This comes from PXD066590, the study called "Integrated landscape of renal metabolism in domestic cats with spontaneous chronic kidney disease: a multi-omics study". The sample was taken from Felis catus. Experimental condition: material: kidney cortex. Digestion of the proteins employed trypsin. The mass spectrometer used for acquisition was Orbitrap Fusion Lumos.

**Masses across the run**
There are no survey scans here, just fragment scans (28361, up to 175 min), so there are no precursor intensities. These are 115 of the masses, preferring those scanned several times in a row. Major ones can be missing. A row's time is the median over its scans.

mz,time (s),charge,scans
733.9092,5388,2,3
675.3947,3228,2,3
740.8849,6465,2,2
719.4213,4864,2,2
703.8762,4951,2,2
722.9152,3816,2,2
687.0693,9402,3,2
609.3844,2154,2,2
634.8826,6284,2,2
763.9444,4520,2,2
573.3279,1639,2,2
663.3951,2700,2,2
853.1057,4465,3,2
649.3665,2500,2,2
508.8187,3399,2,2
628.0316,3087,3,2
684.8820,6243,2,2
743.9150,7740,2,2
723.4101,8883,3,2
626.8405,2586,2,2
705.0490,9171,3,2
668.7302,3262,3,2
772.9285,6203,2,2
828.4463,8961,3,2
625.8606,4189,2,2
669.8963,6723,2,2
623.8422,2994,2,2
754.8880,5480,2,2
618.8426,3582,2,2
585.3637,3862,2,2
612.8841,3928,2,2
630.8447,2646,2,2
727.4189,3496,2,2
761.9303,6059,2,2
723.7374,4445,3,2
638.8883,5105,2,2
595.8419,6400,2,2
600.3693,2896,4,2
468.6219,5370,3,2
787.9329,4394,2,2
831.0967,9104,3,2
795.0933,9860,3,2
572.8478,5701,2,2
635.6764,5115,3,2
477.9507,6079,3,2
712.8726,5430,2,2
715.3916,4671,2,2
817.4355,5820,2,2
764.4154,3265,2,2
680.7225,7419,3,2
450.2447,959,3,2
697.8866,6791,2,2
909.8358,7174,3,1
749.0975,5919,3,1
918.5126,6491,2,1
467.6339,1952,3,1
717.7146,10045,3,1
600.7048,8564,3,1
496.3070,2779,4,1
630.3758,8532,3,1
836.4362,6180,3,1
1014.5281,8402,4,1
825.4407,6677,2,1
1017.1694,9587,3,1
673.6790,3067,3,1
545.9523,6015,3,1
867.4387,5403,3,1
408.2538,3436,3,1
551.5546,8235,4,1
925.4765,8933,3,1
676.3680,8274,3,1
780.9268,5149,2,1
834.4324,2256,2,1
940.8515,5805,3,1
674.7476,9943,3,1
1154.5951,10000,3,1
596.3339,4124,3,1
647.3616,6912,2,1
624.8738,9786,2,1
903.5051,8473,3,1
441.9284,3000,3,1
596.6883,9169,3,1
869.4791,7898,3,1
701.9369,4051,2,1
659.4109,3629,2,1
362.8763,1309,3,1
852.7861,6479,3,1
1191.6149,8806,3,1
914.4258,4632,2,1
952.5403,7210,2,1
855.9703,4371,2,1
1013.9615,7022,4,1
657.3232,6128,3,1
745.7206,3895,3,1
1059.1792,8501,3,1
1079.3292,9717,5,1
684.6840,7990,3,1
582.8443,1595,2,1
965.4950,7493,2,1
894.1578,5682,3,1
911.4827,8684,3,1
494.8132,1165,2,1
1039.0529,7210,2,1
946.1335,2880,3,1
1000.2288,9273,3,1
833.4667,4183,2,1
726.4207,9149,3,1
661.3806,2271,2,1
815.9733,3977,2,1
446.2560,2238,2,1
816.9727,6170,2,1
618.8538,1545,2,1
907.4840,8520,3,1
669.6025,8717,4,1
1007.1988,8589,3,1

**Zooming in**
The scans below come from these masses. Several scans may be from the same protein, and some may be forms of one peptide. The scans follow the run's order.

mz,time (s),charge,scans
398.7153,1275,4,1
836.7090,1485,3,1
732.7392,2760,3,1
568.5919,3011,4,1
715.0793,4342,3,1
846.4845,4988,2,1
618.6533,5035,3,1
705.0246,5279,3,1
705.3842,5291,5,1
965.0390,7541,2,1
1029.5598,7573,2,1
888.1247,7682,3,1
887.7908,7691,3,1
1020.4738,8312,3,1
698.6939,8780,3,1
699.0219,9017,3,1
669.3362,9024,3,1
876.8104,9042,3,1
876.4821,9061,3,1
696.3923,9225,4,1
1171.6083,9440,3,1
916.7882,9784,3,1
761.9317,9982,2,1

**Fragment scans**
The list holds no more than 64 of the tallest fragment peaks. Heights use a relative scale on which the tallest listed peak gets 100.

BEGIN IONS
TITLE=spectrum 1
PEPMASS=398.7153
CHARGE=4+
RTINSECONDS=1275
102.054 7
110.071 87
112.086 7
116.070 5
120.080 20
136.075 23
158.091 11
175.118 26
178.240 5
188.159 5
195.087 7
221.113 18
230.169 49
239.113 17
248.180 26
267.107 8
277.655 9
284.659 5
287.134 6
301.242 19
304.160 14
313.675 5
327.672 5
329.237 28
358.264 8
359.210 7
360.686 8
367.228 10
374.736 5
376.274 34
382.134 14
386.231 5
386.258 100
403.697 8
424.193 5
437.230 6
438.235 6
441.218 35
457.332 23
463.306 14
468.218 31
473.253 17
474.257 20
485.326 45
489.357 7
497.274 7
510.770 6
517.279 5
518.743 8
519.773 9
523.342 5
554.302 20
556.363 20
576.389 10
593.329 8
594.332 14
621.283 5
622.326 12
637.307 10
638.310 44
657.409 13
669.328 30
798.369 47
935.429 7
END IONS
Sequences that fit:
#1 [TMT6plex]-VGVATHEDIHRE - 0.99
Labelled peaks: 102.05 [E immonium], 110.07 [H immonium], 112.09 [R-NH3 immonium], 221.11 [y3(2+)], 230.17 [whole tag], 239.11 [internal TH], 267.11 [internal HE], 277.66 [y4(2+)], 287.13 [y2-NH3], 301.24 [a1], 304.16 [y2], 329.24 [b1], 358.26 [a2], 382.13 [internal HED], 386.26 [b2], 424.19 [y3-NH3], 441.22 [y3], 457.33 [a3], 468.22 [y7(2+)], 485.33 [b3], 510.77 [b8-H2O(2+)], 518.74 [y8(2+)], 519.77 [b8(2+)], 554.30 [y4], 556.36 [b4], 657.41 [b5], 669.33 [y5], 798.37 [y6], 935.43 [y7]

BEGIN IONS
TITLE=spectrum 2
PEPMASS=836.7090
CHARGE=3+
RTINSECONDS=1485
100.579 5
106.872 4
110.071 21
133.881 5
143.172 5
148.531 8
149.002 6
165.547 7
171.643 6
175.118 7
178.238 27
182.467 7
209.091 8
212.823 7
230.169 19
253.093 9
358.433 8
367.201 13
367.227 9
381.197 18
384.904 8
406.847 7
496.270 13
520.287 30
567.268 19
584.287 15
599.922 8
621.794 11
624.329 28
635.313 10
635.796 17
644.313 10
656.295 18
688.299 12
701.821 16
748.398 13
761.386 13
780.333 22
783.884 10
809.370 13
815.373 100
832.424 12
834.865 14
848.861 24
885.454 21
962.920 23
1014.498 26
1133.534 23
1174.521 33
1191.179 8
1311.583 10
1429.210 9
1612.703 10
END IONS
Sequences that fit:
#1 [TMT6plex]-HEQHAWDHC[Carbamidomethyl]EHLDYVM[Oxidation]R - 0.99
Labelled peaks: 110.07 [H immonium], 175.12 [y1], 230.17 [whole tag], 253.09 [internal DH], 367.23 [b1], 381.20 [b4(2+)], 496.27 [b2], 520.29 [y4-CH4SO], 567.27 [b7(2+)], 584.29 [y4], 624.33 [b3], 635.31 [y5-CH4SO], 635.80 [b8(2+)], 656.30 [y10-CH4SO(2+)], 688.30 [y10(2+)], 748.40 [y6-CH4SO], 761.39 [b4], 780.33 [b10(2+)], 815.37 [precursor-CH4SO(3+)], 832.42 [b5], 848.86 [b11(2+)], 885.45 [y7-CH4SO], 962.92 [b13(2+)], 1014.50 [y8-CH4SO], 1133.53 [b7], 1174.52 [y9-CH4SO], 1311.58 [y10-CH4SO], 1612.70 [y12-CH4SO]

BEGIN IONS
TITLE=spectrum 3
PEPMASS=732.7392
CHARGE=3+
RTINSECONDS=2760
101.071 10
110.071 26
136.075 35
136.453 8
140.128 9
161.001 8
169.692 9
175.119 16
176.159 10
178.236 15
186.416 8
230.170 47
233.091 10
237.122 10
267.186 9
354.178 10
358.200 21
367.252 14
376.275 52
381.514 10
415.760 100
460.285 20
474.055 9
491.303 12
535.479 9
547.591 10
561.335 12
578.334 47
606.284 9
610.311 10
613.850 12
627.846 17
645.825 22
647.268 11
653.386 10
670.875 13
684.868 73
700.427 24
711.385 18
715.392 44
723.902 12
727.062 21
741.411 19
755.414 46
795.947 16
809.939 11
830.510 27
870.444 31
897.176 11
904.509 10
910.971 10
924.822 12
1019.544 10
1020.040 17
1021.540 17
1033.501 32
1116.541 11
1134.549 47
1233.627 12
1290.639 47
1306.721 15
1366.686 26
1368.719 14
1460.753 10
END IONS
Sequences that fit:
#1 [TMT6plex]-K[TMT6plex]GAN[Deamidated]GYGFNLHSDK[TMT6plex] - 0.98
Labelled peaks: 110.07 [H immonium], 136.08 [Y immonium], 230.17 [whole tag], 358.20 [y4(2+)], 376.28 [y1], 415.76 [b4(2+)], 491.30 [y2], 578.33 [y3], 627.85 [b8(2+)], 684.87 [b9(2+)], 715.39 [y4], 727.06 [precursor-NH3(3+)], 741.41 [b10(2+)], 809.94 [b11(2+)], 830.51 [b4], 910.97 [b13(2+)], 1366.69 [y10], 1368.72 [b9]

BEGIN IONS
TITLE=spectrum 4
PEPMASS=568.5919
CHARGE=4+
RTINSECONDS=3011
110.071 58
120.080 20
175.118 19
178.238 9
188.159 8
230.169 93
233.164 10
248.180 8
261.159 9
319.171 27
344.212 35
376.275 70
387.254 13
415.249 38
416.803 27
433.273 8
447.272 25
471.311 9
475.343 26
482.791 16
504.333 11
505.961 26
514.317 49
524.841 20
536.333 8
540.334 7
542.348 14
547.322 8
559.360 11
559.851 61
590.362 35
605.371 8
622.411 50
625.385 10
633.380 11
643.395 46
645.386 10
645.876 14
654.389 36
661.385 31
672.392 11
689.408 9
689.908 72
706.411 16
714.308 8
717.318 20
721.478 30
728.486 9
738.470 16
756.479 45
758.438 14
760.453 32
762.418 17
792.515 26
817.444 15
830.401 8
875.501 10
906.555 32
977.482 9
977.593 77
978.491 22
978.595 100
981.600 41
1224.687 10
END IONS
Sequences that fit:
#1 [TMT6plex]-QIATLHAQMTDVK[TMT6plex]K[TMT6plex] - 0.99
Labelled peaks: 110.07 [H immonium], 230.17 [whole tag], 376.28 [y1], 416.80 [y3(2+)], 447.27 [b6(2+)], 471.31 [b2], 482.79 [b7(2+)], 505.96 [y9(3+)], 524.84 [y5(2+)], 542.35 [b3], 590.36 [y6(2+)], 625.39 [b4-H2O], 643.40 [b4], 645.39 [y7-H2O(2+)], 645.88 [y7-NH3(2+)], 654.39 [y7(2+)], 689.91 [y8(2+)], 728.49 [a5], 738.47 [b5-H2O], 756.48 [b5], 758.44 [y9(2+)]

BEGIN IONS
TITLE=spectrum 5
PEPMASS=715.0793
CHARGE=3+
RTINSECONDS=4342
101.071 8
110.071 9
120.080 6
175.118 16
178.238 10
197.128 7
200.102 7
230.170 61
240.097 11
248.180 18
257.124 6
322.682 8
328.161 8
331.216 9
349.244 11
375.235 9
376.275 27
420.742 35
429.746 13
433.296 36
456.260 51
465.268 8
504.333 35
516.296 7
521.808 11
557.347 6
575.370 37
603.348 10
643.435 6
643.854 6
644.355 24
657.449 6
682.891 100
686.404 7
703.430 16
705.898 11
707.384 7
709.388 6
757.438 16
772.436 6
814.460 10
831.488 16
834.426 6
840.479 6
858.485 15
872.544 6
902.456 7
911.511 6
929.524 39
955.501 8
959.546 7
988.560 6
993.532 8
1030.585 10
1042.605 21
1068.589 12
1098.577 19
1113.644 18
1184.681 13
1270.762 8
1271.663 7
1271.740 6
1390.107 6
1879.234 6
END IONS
Sequences that fit:
#1 [TMT6plex]-QSAQLTALAAQQQAAGK[TMT6plex] - 0.99
Labelled peaks: 101.07 [Q immonium], 200.10 [internal AAG], 230.17 [whole tag], 328.16 [internal AQQ], 376.28 [y1], 433.30 [y2], 504.33 [y3], 516.30 [b3], 575.37 [y4], 644.36 [b4], 686.40 [y5-NH3], 703.43 [y5], 757.44 [b5], 831.49 [y6], 840.48 [b6-H2O], 858.49 [b6], 911.51 [b7-H2O], 929.52 [b7], 959.55 [y7], 1030.59 [y8], 1042.61 [b8], 1113.64 [b9], 1184.68 [b10]

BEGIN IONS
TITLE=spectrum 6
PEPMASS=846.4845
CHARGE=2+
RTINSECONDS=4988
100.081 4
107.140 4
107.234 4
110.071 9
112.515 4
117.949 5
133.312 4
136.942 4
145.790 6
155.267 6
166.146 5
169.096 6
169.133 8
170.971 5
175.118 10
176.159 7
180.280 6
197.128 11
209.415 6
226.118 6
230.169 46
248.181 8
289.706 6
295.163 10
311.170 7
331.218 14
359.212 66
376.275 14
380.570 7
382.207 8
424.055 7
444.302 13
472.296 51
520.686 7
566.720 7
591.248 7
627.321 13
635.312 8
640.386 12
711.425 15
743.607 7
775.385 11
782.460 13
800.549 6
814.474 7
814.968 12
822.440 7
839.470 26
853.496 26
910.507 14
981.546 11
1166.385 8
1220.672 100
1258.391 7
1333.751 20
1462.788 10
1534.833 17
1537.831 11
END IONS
Sequences that fit:
#1 [TMT6plex]-ELPAAAAPAGPASLAR - 0.99
Labelled peaks: 169.10 [internal PA], 175.12 [y1], 226.12 [internal PAG], 230.17 [whole tag], 311.17 [internal PAAA], 331.22 [a1], 359.21 [b1], 382.21 [internal PAAAA], 444.30 [a2], 472.30 [b2], 640.39 [b4], 711.43 [b5], 782.46 [b6], 822.44 [y9-NH3], 839.47 [y9], 853.50 [b7], 910.51 [y10], 981.55 [y11], 1220.67 [y14]

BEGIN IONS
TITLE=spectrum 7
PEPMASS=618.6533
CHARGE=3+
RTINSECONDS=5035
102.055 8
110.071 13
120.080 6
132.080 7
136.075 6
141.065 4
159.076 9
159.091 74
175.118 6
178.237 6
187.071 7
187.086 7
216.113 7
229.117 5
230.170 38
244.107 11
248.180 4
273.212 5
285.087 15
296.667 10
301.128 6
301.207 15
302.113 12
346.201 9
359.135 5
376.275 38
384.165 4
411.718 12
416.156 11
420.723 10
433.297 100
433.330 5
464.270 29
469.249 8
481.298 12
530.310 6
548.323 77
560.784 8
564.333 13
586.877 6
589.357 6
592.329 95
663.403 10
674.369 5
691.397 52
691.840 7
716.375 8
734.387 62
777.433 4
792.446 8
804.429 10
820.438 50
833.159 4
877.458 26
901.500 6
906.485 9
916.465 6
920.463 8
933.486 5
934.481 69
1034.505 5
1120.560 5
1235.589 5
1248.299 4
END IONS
Sequences that fit:
#1 [TMT6plex]-AYQVEGGWDADGK[TMT6plex] - 0.99
Labelled peaks: 102.06 [E immonium], 136.08 [Y immonium], 159.08 [internal EG-CO], 159.09 [W immonium], 187.07 [internal EG], 216.11 [internal GW-CO], 229.12 [internal VE], 230.17 [whole tag], 244.11 [internal GW], 273.21 [a1], 301.13 [internal GGW], 301.21 [b1], 302.11 [internal WD], 359.14 [internal GWD], 376.28 [y1], 416.16 [internal GGWD], 433.30 [y2], 464.27 [b2], 530.31 [y3-H2O], 548.32 [y3], 564.33 [a3], 592.33 [b3], 663.40 [a4], 674.37 [b4-NH3], 691.40 [b4], 716.38 [y5-H2O], 734.39 [y5], 792.45 [a5], 820.44 [b5], 877.46 [b6], 906.49 [a7], 916.47 [b7-H2O], 920.46 [y6], 934.48 [b7], 1034.51 [y8], 1120.56 [b8], 1235.59 [b9]

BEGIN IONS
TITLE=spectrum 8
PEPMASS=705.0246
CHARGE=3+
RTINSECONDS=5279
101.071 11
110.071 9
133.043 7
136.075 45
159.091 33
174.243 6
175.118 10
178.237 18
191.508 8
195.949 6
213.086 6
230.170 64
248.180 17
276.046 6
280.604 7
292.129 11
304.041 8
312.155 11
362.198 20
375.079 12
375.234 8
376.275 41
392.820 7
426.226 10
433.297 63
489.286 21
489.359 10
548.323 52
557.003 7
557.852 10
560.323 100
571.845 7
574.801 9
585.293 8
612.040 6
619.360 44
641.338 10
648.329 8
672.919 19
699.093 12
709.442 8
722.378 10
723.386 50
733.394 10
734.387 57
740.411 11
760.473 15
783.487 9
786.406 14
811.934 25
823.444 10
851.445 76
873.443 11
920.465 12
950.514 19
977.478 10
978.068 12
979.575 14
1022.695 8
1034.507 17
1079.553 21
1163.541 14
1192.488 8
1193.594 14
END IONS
Relative to scan 7, the neutral mass is about 259.11 Da heavier. The peaks in common include that scan's y1, y2, y3, y5, y6 and y8. Moved by the same mass: that scan's b1 to 560.32 (b4 here), b2 to 723.39 (b5 here), b3 to 851.45 (b6 here), b4 to 950.51 (b7 here), b5 to 1079.55 (b8 here).
Sequences that fit:
#1 [TMT6plex]-STAAYQVEGGWDADGK[TMT6plex] - 0.99
Labelled peaks: 101.07 [Q immonium], 136.08 [Y immonium], 159.09 [W immonium], 230.17 [whole tag], 292.13 [internal YQ], 376.28 [y1], 433.30 [y2], 489.29 [b3], 548.32 [y3], 560.32 [b4], 619.36 [y4], 723.39 [b5], 734.39 [y5], 823.44 [a6], 851.45 [b6], 920.47 [y6], 950.51 [b7], 977.48 [y7], 1034.51 [y8], 1079.55 [b8], 1163.54 [y9], 1193.59 [b10]

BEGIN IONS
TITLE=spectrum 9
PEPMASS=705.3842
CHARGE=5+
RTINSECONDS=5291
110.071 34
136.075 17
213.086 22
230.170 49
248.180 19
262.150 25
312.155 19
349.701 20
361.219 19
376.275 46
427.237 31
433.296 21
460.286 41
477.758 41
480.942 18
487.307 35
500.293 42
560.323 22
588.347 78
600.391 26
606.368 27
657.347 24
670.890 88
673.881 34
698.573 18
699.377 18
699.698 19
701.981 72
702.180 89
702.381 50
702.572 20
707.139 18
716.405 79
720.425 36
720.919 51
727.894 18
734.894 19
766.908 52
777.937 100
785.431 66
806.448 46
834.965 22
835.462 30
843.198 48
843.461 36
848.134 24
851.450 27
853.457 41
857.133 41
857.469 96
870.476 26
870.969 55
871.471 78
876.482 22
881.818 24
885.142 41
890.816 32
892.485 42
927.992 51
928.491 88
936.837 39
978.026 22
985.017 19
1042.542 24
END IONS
Sequences that fit:
#1 [TMT6plex]-SGLLAGDRLVEVN[Deamidated]GENVEK[TMT6plex]ETHQQVVSR - 0.98
Labelled peaks: 110.07 [H immonium], 230.17 [whole tag], 262.15 [y2], 349.70 [y6-H2O(2+)], 361.22 [y3], 427.24 [y7(2+)], 460.29 [y4], 477.76 [y8(2+)], 480.94 [y10(3+)], 487.31 [b3], 500.29 [b8(2+)], 588.35 [y5], 600.39 [b4], 606.37 [b10(2+)], 670.89 [b11(2+)], 699.38 [y6-NH3], 701.98 [precursor-NH3(5+)], 702.18 [precursor-NH3(5+) isotope], 702.38 [precursor-NH3(5+) 2nd isotope], 702.57 [precursor-NH3(5+) 3rd isotope], 716.41 [y6], 720.43 [b12(2+)], 720.92 [b12(2+) isotope], 777.94 [b13(2+)], 785.43 [y11(2+)], 806.45 [b14(2+)], 834.97 [y12(2+)], 835.46 [y12(2+) isotope], 853.46 [y7], 857.13 [b20(3+)], 857.47 [b20(3+) isotope], 870.97 [b15(2+)], 871.47 [b15(2+) isotope], 890.82 [b21(3+)], 927.99 [b16(2+)], 928.49 [b16(2+) isotope], 985.02 [y15(2+)]

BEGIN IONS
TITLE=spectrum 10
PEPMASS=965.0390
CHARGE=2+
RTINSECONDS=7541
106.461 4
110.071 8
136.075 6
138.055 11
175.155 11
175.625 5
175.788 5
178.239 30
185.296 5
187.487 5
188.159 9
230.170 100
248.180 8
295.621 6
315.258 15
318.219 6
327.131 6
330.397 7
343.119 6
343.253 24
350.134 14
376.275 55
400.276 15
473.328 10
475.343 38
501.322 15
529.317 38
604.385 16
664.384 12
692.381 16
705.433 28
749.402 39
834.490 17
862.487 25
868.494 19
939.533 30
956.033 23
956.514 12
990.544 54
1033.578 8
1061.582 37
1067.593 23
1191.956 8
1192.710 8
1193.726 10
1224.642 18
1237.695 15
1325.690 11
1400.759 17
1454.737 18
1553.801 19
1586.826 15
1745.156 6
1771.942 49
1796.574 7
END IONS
Sequences that fit:
#1 [TMT6plex]-LGEYGLQAYTEVK[TMT6plex] - 0.99
Labelled peaks: 136.08 [Y immonium], 230.17 [whole tag], 315.26 [a1], 343.25 [b1], 350.13 [internal GEY], 376.28 [y1], 400.28 [b2], 475.34 [y2], 501.32 [a3], 529.32 [b3], 604.39 [y3], 664.38 [a4], 692.38 [b4], 705.43 [y4], 749.40 [b5], 834.49 [a6], 862.49 [b6], 868.49 [y5], 939.53 [y6], 956.03 [precursor-H2O(2+)], 990.54 [b7], 1033.58 [a8], 1061.58 [b8], 1067.59 [y7], 1224.64 [b9], 1237.70 [y9], 1325.69 [b10], 1400.76 [y10], 1454.74 [b11], 1553.80 [b12], 1586.83 [y12]

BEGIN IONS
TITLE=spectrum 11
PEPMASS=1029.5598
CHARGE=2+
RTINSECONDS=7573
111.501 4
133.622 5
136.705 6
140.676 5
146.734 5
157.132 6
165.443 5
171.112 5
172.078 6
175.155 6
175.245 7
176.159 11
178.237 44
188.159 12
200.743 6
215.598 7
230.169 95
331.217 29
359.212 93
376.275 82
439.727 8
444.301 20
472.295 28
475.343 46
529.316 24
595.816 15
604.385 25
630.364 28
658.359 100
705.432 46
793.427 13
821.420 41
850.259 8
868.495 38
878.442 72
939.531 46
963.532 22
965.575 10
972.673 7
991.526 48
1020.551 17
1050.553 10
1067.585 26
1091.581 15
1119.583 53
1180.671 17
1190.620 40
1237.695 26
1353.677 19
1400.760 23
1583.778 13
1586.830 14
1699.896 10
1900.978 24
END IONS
Against scan 10, the neutral mass is about 129.04 Da heavier. Recurring here: scan 10's y3, y4, y5, y6, y7, y9, y10 and y12. Shifted by that mass: scan 10's b1 to 472.30 (b2 here), b2 to 529.32 (b3 here), b3 to 658.36 (b4 here), b4 to 821.42 (b5 here), b5 to 878.44 (b6 here).
Sequences that fit:
#1 [TMT6plex]-ELGEYGLQAYTEVK[TMT6plex] - 0.99
Labelled peaks: 171.11 [internal LG], 230.17 [whole tag], 331.22 [a1], 359.21 [b1], 376.28 [y1], 444.30 [a2], 472.30 [b2], 475.34 [y2], 529.32 [b3], 604.39 [y3], 630.36 [a4], 658.36 [b4], 705.43 [y4], 793.43 [a5], 821.42 [b5], 868.50 [y5], 878.44 [b6], 939.53 [y6], 963.53 [a7], 991.53 [b7], 1020.55 [precursor-H2O(2+)], 1067.59 [y7], 1091.58 [a8], 1119.58 [b8], 1180.67 [y8], 1190.62 [b9], 1237.70 [y9], 1353.68 [b10], 1400.76 [y10], 1583.78 [b12], 1586.83 [y12], 1699.90 [y13]

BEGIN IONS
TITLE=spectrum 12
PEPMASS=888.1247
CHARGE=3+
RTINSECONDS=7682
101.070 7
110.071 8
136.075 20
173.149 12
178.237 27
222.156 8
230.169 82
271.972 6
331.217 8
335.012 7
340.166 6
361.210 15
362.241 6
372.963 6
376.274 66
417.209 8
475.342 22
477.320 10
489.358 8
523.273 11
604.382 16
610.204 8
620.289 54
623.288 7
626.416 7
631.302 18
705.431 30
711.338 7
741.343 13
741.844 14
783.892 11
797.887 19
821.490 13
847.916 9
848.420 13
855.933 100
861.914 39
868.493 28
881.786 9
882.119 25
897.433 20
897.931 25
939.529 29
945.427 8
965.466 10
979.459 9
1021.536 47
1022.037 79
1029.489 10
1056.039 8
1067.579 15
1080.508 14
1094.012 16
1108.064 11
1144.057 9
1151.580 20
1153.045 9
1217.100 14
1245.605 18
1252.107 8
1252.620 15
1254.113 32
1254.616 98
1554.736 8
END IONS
Sequences that fit:
#1 [TMT6plex]-MSGN[Deamidated]GRELGEYGLQAYTEVK[TMT6plex] as its M+1 isotope - 0.90
Labelled peaks: 101.07 [Q immonium], 136.08 [Y immonium], 230.17 [whole tag], 361.21 [b1], 376.27 [y1], 417.21 [b6(2+)], 475.34 [y2], 604.38 [y3], 620.29 [b4], 631.30 [b10(2+)], 705.43 [y4], 741.34 [b12(2+)], 741.84 [b12(2+) isotope], 797.89 [b13(2+)], 861.91 [b14(2+)], 868.49 [y5], 881.79 [precursor-H2O(3+)], 882.12 [precursor-NH3(3+)], 897.43 [b15(2+)], 897.93 [b15(2+) isotope], 939.53 [y6], 945.43 [b7-NH3], 1021.54 [y16(2+)], 1022.04 [y16(2+) isotope], 1029.49 [b17(2+)], 1067.58 [y7], 1094.01 [b18(2+)]

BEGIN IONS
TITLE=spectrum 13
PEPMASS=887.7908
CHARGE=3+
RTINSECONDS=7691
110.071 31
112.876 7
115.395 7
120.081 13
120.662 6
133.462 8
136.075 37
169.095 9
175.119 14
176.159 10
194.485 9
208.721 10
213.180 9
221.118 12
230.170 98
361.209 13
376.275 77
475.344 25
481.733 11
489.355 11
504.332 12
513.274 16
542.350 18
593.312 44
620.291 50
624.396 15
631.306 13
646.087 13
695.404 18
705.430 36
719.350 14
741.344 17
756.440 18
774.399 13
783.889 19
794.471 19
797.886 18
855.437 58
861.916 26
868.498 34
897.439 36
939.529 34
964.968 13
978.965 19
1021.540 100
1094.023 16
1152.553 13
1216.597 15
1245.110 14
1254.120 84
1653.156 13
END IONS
Relative to scan 11, the neutral mass is about 603.25 Da heavier. Shared peaks include scan 11's y1, y2, y4, y5 and y6.
Sequences that fit:
#1 [TMT6plex]-MSGN[Deamidated]GRELGEYGLQAYTEVK[TMT6plex] - 0.90
Labelled peaks: 136.08 [Y immonium], 230.17 [whole tag], 361.21 [b1], 376.28 [y1], 475.34 [y2], 481.73 [b7(2+)], 620.29 [b4], 631.31 [b10(2+)], 705.43 [y4], 741.34 [b12(2+)], 797.89 [b13(2+)], 861.92 [b14(2+)], 868.50 [y5], 897.44 [b15(2+)], 939.53 [y6], 978.97 [b16(2+)], 1021.54 [y16(2+)], 1094.02 [b18(2+)]

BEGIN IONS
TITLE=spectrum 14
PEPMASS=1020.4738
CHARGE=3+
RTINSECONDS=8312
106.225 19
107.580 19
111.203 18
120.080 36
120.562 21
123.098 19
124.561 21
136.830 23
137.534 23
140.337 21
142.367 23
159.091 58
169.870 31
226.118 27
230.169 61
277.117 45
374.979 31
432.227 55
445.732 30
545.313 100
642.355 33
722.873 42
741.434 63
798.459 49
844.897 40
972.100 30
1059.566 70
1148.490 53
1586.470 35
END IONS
Sequences that fit:
#1 [TMT6plex]-SDLPVGFGGWQAVDSTPQENSDGM[Oxidation]YR as its M+1 isotope - 0.60
Labelled peaks: 120.08 [F immonium], 159.09 [W immonium], 226.12 [internal PQ], 230.17 [whole tag], 432.23 [b2], 545.31 [b3], 642.36 [b4], 741.43 [b5], 798.46 [b6], 1059.57 [b9], 1148.49 [y10-CH4SO]

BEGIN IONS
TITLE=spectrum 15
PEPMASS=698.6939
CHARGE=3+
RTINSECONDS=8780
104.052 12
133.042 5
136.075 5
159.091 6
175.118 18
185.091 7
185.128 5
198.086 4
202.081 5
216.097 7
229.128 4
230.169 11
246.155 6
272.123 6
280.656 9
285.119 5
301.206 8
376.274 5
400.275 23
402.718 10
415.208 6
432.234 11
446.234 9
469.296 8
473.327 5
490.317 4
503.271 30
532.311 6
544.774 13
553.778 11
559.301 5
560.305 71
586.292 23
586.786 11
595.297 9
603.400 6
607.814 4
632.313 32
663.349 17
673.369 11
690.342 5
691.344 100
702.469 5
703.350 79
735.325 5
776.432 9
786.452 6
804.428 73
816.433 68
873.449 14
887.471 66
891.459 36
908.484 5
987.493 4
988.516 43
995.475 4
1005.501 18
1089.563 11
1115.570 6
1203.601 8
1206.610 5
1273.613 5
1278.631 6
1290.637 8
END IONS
Sequences that fit:
#1 [TMT6plex]-AVC[Carbamidomethyl]MLSNTTAIAEAWAR - 0.99
Labelled peaks: 104.05 [M immonium], 133.04 [C(cam) immonium], 159.09 [W immonium], 175.12 [y1], 185.13 [internal AI], 198.09 [internal NT-H2O], 202.08 [internal SN], 216.10 [internal NT], 229.13 [y2-NH3], 230.17 [whole tag], 246.16 [y2], 272.12 [internal AEA], 301.21 [b1], 400.28 [b2], 415.21 [y3-NH3], 432.23 [y3], 503.27 [y4], 532.31 [a3], 560.31 [b3], 632.31 [y5], 663.35 [a4], 691.34 [b4], 703.35 [y6], 776.43 [a5], 804.43 [b5], 816.43 [y7], 873.45 [b6-H2O], 887.47 [y8], 891.46 [b6], 987.49 [b7-H2O], 988.52 [y9], 1005.50 [b7], 1089.56 [y10], 1203.60 [y11], 1273.61 [y12-NH3], 1278.63 [b10], 1290.64 [y12]

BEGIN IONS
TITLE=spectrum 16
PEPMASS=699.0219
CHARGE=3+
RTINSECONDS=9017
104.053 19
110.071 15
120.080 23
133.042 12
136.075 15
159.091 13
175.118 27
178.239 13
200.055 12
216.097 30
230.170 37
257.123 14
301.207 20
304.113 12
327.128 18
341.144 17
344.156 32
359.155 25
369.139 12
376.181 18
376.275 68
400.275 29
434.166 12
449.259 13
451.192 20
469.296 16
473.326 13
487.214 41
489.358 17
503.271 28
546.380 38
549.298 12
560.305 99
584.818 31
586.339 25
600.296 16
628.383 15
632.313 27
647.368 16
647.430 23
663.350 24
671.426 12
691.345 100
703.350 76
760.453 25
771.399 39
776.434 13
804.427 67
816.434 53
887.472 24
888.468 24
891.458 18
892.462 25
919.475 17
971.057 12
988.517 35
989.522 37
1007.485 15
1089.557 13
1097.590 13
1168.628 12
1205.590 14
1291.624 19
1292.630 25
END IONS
Relative to scan 15, this peptide measures about 0.98 Da heavier. Shared peaks include scan 15's y1, y4, y5, y6, y7, y8, y9 and y10. Moved by the same mass: scan 15's y12 to 1291.62.
Sequences that fit:
#1 [TMT6plex]-AVC[Carbamidomethyl]MLSN[Deamidated]TTAIAEAWAR - 0.90
Labelled peaks: 104.05 [M immonium], 133.04 [C(cam) immonium], 159.09 [W immonium], 175.12 [y1], 230.17 [whole tag], 301.21 [b1], 304.11 [internal SN[Deamidated]T], 400.28 [b2], 503.27 [y4], 560.31 [b3], 632.31 [y5], 663.35 [a4], 691.35 [b4], 703.35 [y6], 776.43 [a5], 804.43 [b5], 816.43 [y7], 887.47 [y8], 888.47 [y8 isotope], 891.46 [b6], 988.52 [y9], 989.52 [y9 isotope], 1089.56 [y10], 1291.62 [y12], 1292.63 [y12 isotope]

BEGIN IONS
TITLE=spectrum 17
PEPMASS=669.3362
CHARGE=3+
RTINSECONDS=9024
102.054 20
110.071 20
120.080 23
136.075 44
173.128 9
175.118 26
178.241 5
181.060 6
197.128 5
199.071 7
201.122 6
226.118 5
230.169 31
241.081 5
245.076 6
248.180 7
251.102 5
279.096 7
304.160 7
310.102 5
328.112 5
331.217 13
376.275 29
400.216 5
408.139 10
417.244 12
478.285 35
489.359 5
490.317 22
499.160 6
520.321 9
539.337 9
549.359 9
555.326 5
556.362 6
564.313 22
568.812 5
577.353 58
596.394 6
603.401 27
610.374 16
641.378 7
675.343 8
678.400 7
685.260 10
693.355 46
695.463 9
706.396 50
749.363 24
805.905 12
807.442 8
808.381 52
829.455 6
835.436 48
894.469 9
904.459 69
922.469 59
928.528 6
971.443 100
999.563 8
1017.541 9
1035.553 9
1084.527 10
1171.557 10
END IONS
Sequences that fit:
#1 [TMT6plex]-TFVEESIYDEFLER - 0.99
Labelled peaks: 102.05 [E immonium], 120.08 [F immonium], 136.08 [Y immonium], 173.13 [internal SI-CO], 175.12 [y1], 201.12 [internal SI], 230.17 [whole tag], 245.08 [internal DE], 251.10 [internal YD-CO], 279.10 [internal YD], 304.16 [y2], 331.22 [b1], 400.22 [y3-NH3], 408.14 [internal YDE], 417.24 [y3], 478.29 [b2], 549.36 [a3], 564.31 [y4], 577.35 [b3], 675.34 [y5-H2O], 678.40 [a4], 693.36 [y5], 706.40 [b4], 807.44 [a5], 808.38 [y6], 835.44 [b5], 894.47 [a6], 904.46 [b6-H2O], 922.47 [b6], 971.44 [y7], 1017.54 [b7-H2O], 1035.55 [b7], 1084.53 [y8], 1171.56 [y9]

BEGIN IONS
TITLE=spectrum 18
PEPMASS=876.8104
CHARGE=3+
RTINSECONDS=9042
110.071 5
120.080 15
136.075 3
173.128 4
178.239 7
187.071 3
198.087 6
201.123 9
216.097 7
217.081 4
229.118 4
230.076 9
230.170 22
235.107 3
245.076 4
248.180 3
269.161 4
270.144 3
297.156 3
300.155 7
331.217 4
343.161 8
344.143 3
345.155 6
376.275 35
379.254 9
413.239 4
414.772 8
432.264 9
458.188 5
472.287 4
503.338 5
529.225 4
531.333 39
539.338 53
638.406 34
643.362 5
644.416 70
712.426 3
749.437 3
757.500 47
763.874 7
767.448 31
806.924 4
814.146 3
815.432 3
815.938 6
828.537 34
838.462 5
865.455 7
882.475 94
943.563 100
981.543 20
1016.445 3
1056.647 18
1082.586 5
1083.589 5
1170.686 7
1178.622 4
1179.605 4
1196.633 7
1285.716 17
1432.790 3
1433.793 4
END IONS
Sequences that fit:
#1 [TMT6plex]-TTVLLADINDFNTVN[Deamidated]EVYK[TMT6plex] - 0.99
Labelled peaks: 120.08 [F immonium], 136.08 [Y immonium], 173.13 [internal TV-CO], 187.07 [internal AD], 198.09 [internal NT-H2O], 201.12 [internal TV], 216.10 [internal NT], 217.08 [internal N[Deamidated]E-CO], 229.12 [internal DI], 230.08 [internal ND], 230.17 [whole tag], 245.08 [internal N[Deamidated]E], 300.16 [internal LAD], 331.22 [b1], 343.16 [internal DIN], 344.14 [internal VN[Deamidated]E], 376.28 [y1], 413.24 [internal LLAD], 432.26 [b2], 458.19 [internal DIND], 503.34 [a3], 531.33 [b3], 539.34 [y2], 638.41 [y3], 644.42 [b4], 749.44 [y4-H2O], 757.50 [b5], 767.45 [y4], 828.54 [b6], 865.46 [y5-NH3], 882.48 [y5], 943.56 [b7], 981.54 [y6], 1056.65 [b8], 1082.59 [y7], 1083.59 [y7 isotope], 1170.69 [b9], 1178.62 [y8-H2O], 1179.61 [y8-NH3], 1196.63 [y8], 1285.72 [b10], 1432.79 [b11], 1433.79 [b11 isotope]

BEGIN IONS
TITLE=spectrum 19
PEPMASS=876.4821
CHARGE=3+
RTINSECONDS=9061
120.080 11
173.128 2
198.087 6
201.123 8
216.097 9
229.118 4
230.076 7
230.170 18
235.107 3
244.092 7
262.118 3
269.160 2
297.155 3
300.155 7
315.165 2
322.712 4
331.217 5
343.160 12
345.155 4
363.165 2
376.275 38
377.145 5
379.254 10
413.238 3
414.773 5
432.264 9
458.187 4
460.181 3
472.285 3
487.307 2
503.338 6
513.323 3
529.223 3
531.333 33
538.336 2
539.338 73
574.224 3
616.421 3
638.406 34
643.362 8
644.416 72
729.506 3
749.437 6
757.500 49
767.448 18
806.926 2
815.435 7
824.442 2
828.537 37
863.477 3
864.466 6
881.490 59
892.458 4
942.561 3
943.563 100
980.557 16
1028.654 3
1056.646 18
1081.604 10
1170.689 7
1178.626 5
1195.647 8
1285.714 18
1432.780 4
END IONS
Relative to scan 18, the neutral mass is about 0.98 Da lighter. Recurring here: that scan's b8, b9, b10, b11, y1, y2, y3 and y4. Moved by the same mass: scan 18's y5 to 881.49, y6 to 980.56, y7 to 1081.60, y8 to 1195.65.
Sequences that fit:
#1 [TMT6plex]-TTVLLADINDFNTVNEVYK[TMT6plex] - 0.99
Labelled peaks: 120.08 [F immonium], 173.13 [internal TV-CO], 198.09 [internal NT-H2O], 201.12 [internal TV], 216.10 [internal NT], 229.12 [internal DI], 230.08 [internal ND], 230.17 [whole tag], 244.09 [internal NE], 262.12 [internal FN], 297.16 [internal NTV-H2O], 300.16 [internal LAD], 315.17 [internal NTV], 331.22 [b1], 343.16 [internal DIN], 345.16 [internal FNT-H2O], 363.17 [internal FNT], 376.28 [y1], 377.15 [internal NDF], 413.24 [internal LLAD], 432.26 [b2], 458.19 [internal DIND], 503.34 [a3], 513.32 [b3-H2O], 531.33 [b3], 539.34 [y2], 616.42 [a4], 638.41 [y3], 644.42 [b4], 729.51 [a5], 749.44 [y4-H2O], 757.50 [b5], 767.45 [y4], 828.54 [b6], 863.48 [y5-H2O], 864.47 [y5-NH3], 881.49 [y5], 943.56 [b7], 980.56 [y6], 1028.65 [a8], 1056.65 [b8], 1081.60 [y7], 1170.69 [b9], 1178.63 [y8-NH3], 1195.65 [y8], 1285.71 [b10], 1432.78 [b11]

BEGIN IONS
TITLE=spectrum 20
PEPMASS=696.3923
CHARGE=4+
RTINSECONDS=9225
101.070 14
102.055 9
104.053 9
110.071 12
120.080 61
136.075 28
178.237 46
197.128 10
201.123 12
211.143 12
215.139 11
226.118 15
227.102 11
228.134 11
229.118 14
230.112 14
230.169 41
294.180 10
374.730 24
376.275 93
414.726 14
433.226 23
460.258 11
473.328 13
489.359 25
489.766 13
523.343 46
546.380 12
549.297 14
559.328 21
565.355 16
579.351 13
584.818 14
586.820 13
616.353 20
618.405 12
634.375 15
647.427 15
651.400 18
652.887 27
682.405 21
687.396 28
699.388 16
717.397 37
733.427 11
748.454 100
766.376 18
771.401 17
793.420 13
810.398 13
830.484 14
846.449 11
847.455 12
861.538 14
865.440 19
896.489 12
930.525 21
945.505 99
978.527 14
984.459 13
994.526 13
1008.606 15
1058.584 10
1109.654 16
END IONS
Sequences that fit:
#1 [TMT6plex]-ETVGTLDLGGASTQITFLPQFK[TMT6plex] as its M+1 isotope - 0.99
Labelled peaks: 101.07 [Q immonium], 102.06 [E immonium], 120.08 [F immonium], 197.13 [internal TL-H2O], 201.12 [internal TV], 211.14 [internal LP], 215.14 [internal TL], 226.12 [internal PQ], 228.13 [internal LGG], 229.12 [internal LD], 230.11 [internal TQ], 230.17 [whole tag], 374.73 [y4(2+)], 376.28 [y1], 460.26 [b2], 523.34 [y2], 559.33 [b3], 616.35 [b4], 634.38 [y3-NH3], 651.40 [y3], 699.39 [b5-H2O], 717.40 [b5], 748.45 [y4], 830.48 [b6], 861.54 [y5], 945.51 [b7], 1008.61 [y6], 1058.58 [b8], 1109.65 [y7]

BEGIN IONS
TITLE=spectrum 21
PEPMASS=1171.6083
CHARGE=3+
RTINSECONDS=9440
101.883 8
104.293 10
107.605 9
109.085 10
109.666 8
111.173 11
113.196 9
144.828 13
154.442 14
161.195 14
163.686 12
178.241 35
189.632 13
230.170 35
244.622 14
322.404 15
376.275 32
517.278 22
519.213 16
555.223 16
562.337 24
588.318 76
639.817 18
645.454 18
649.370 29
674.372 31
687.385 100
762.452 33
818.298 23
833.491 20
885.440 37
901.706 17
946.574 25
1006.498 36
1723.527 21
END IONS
Sequences that fit:
#1 [TMT6plex]-SEAAVPPWVDSNDEETIQQQILALSADK[TMT6plex] - 0.90
Labelled peaks: 230.17 [whole tag], 376.28 [y1], 517.28 [b3], 562.34 [y3], 588.32 [b4], 649.37 [y4], 687.39 [b5], 762.45 [y5], 833.49 [y6], 946.57 [y7]

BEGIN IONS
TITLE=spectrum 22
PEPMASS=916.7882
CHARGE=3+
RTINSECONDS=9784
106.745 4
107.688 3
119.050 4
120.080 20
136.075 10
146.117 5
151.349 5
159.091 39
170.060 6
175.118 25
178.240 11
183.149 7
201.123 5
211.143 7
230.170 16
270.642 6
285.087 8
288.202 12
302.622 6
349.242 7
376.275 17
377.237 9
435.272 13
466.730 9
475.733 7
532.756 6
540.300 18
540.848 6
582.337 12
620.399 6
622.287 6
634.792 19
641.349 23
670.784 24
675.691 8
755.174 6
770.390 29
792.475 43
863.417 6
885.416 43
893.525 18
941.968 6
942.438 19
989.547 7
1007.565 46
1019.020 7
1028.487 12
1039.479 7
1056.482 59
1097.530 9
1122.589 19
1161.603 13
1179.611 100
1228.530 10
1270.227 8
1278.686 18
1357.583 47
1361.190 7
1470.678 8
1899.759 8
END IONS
Sequences that fit:
#1 [TMT6plex]-FYTEDGNWDLVGN[Deamidated]NTPIFFIR - 0.90
Labelled peaks: 120.08 [F immonium], 136.08 [Y immonium], 159.09 [W immonium], 175.12 [y1], 183.15 [internal PI-CO], 211.14 [internal PI], 230.17 [whole tag], 288.20 [y2], 349.24 [a1], 377.24 [b1], 435.27 [y3], 540.30 [b2], 582.34 [y4], 641.35 [b3], 770.39 [b4], 792.48 [y6], 885.42 [b5], 893.53 [y7], 942.44 [b6], 989.55 [y8-H2O], 1007.57 [y8], 1028.49 [a7], 1056.48 [b7], 1122.59 [y9], 1161.60 [y10-H2O], 1179.61 [y10], 1278.69 [y11], 1357.58 [b9], 1470.68 [b10]

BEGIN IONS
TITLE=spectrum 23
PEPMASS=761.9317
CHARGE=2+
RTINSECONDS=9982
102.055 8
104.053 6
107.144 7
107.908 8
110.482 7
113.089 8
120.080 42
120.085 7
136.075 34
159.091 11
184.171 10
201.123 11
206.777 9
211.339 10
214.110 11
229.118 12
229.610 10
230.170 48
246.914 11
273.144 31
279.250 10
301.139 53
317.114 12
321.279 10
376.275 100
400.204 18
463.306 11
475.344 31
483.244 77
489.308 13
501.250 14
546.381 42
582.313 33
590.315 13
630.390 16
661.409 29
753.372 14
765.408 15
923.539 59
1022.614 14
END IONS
Sequences that fit: not identified

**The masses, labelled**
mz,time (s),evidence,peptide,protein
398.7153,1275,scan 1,[TMT6plex]-VGVATHEDIHRE,S100A8
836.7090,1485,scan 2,[TMT6plex]-HEQHAWDHC[Carbamidomethyl]EHLDYVM[Oxidation]R,NDUFB7
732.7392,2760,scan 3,[TMT6plex]-K[TMT6plex]GAN[Deamidated]GYGFNLHSDK[TMT6plex],SLC9A3R1
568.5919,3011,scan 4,[TMT6plex]-QIATLHAQMTDVK[TMT6plex]K[TMT6plex],MYH9
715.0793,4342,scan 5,[TMT6plex]-QSAQLTALAAQQQAAGK[TMT6plex],SYAP1
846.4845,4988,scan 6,[TMT6plex]-ELPAAAAPAGPASLAR,PGLS
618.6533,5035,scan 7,[TMT6plex]-AYQVEGGWDADGK[TMT6plex],GBA3
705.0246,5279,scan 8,[TMT6plex]-STAAYQVEGGWDADGK[TMT6plex],GBA3
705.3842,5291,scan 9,[TMT6plex]-SGLLAGDRLVEVN[Deamidated]GENVEK[TMT6plex]ETHQQVVSR,SLC9A3R1
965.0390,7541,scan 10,[TMT6plex]-LGEYGLQAYTEVK[TMT6plex],ALDH2
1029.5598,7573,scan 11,[TMT6plex]-ELGEYGLQAYTEVK[TMT6plex],ALDH2
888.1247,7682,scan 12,[TMT6plex]-MSGN[Deamidated]GRELGEYGLQAYTEVK[TMT6plex] as its M+1 isotope,ALDH2
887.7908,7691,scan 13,[TMT6plex]-MSGN[Deamidated]GRELGEYGLQAYTEVK[TMT6plex],ALDH2
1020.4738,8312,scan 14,[TMT6plex]-SDLPVGFGGWQAVDSTPQENSDGM[Oxidation]YR as its M+1 isotope (uncertain),"F13A1, if the peptide is right"
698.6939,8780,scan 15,[TMT6plex]-AVC[Carbamidomethyl]MLSNTTAIAEAWAR,Tubulin alpha 1c (A0ABI7ZID2)
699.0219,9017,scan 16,[TMT6plex]-AVC[Carbamidomethyl]MLSN[Deamidated]TTAIAEAWAR,Tubulin alpha 1c (A0ABI7ZID2)
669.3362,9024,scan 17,[TMT6plex]-TFVEESIYDEFLER,a variant or close relative of ALDH2
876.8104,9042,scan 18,[TMT6plex]-TTVLLADINDFNTVN[Deamidated]EVYK[TMT6plex],2-iminobutanoate/2-iminopropanoate deaminase (A0ABI7YKF6)
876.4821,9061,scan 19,[TMT6plex]-TTVLLADINDFNTVNEVYK[TMT6plex],2-iminobutanoate/2-iminopropanoate deaminase (A0ABI7YKF6)
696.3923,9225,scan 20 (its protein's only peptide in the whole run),[TMT6plex]-ETVGTLDLGGASTQITFLPQFK[TMT6plex] as its M+1 isotope,ENTPD5 (rests on one peptide)
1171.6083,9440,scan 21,[TMT6plex]-SEAAVPPWVDSNDEETIQQQILALSADK[TMT6plex],SYAP1
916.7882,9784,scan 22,[TMT6plex]-FYTEDGNWDLVGN[Deamidated]NTPIFFIR,CAT
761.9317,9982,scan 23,unknown,-

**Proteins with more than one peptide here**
- Scans 3 and 9: 2 peptides of Na(+)/H(+) exchange regulatory cofactor NHE-RF (SLC9A3R1, A0ABI8AF27). These scans cover residues 51-78 and 166-179 of its 366 residues.
- Scans 5 and 21: 2 peptides of BSD domain-containing protein (SYAP1, A0ABI7W1V5). These scans cover residues 126-153 and 234-250 of its 375 residues.
- Scans 7 and 8: 2 peptides of Glucosylceramidase beta 3 (gene/pseudogene) (GBA3, A0ABI7ZGT9). These scans cover residues 12-27 of its 469 residues.
- Scans 10, 11, 12, 13 and 17: 4 peptides of Aldehyde dehydrogenase domain-containing protein (ALDH2, A0ABI8ADG5) or of its close relatives.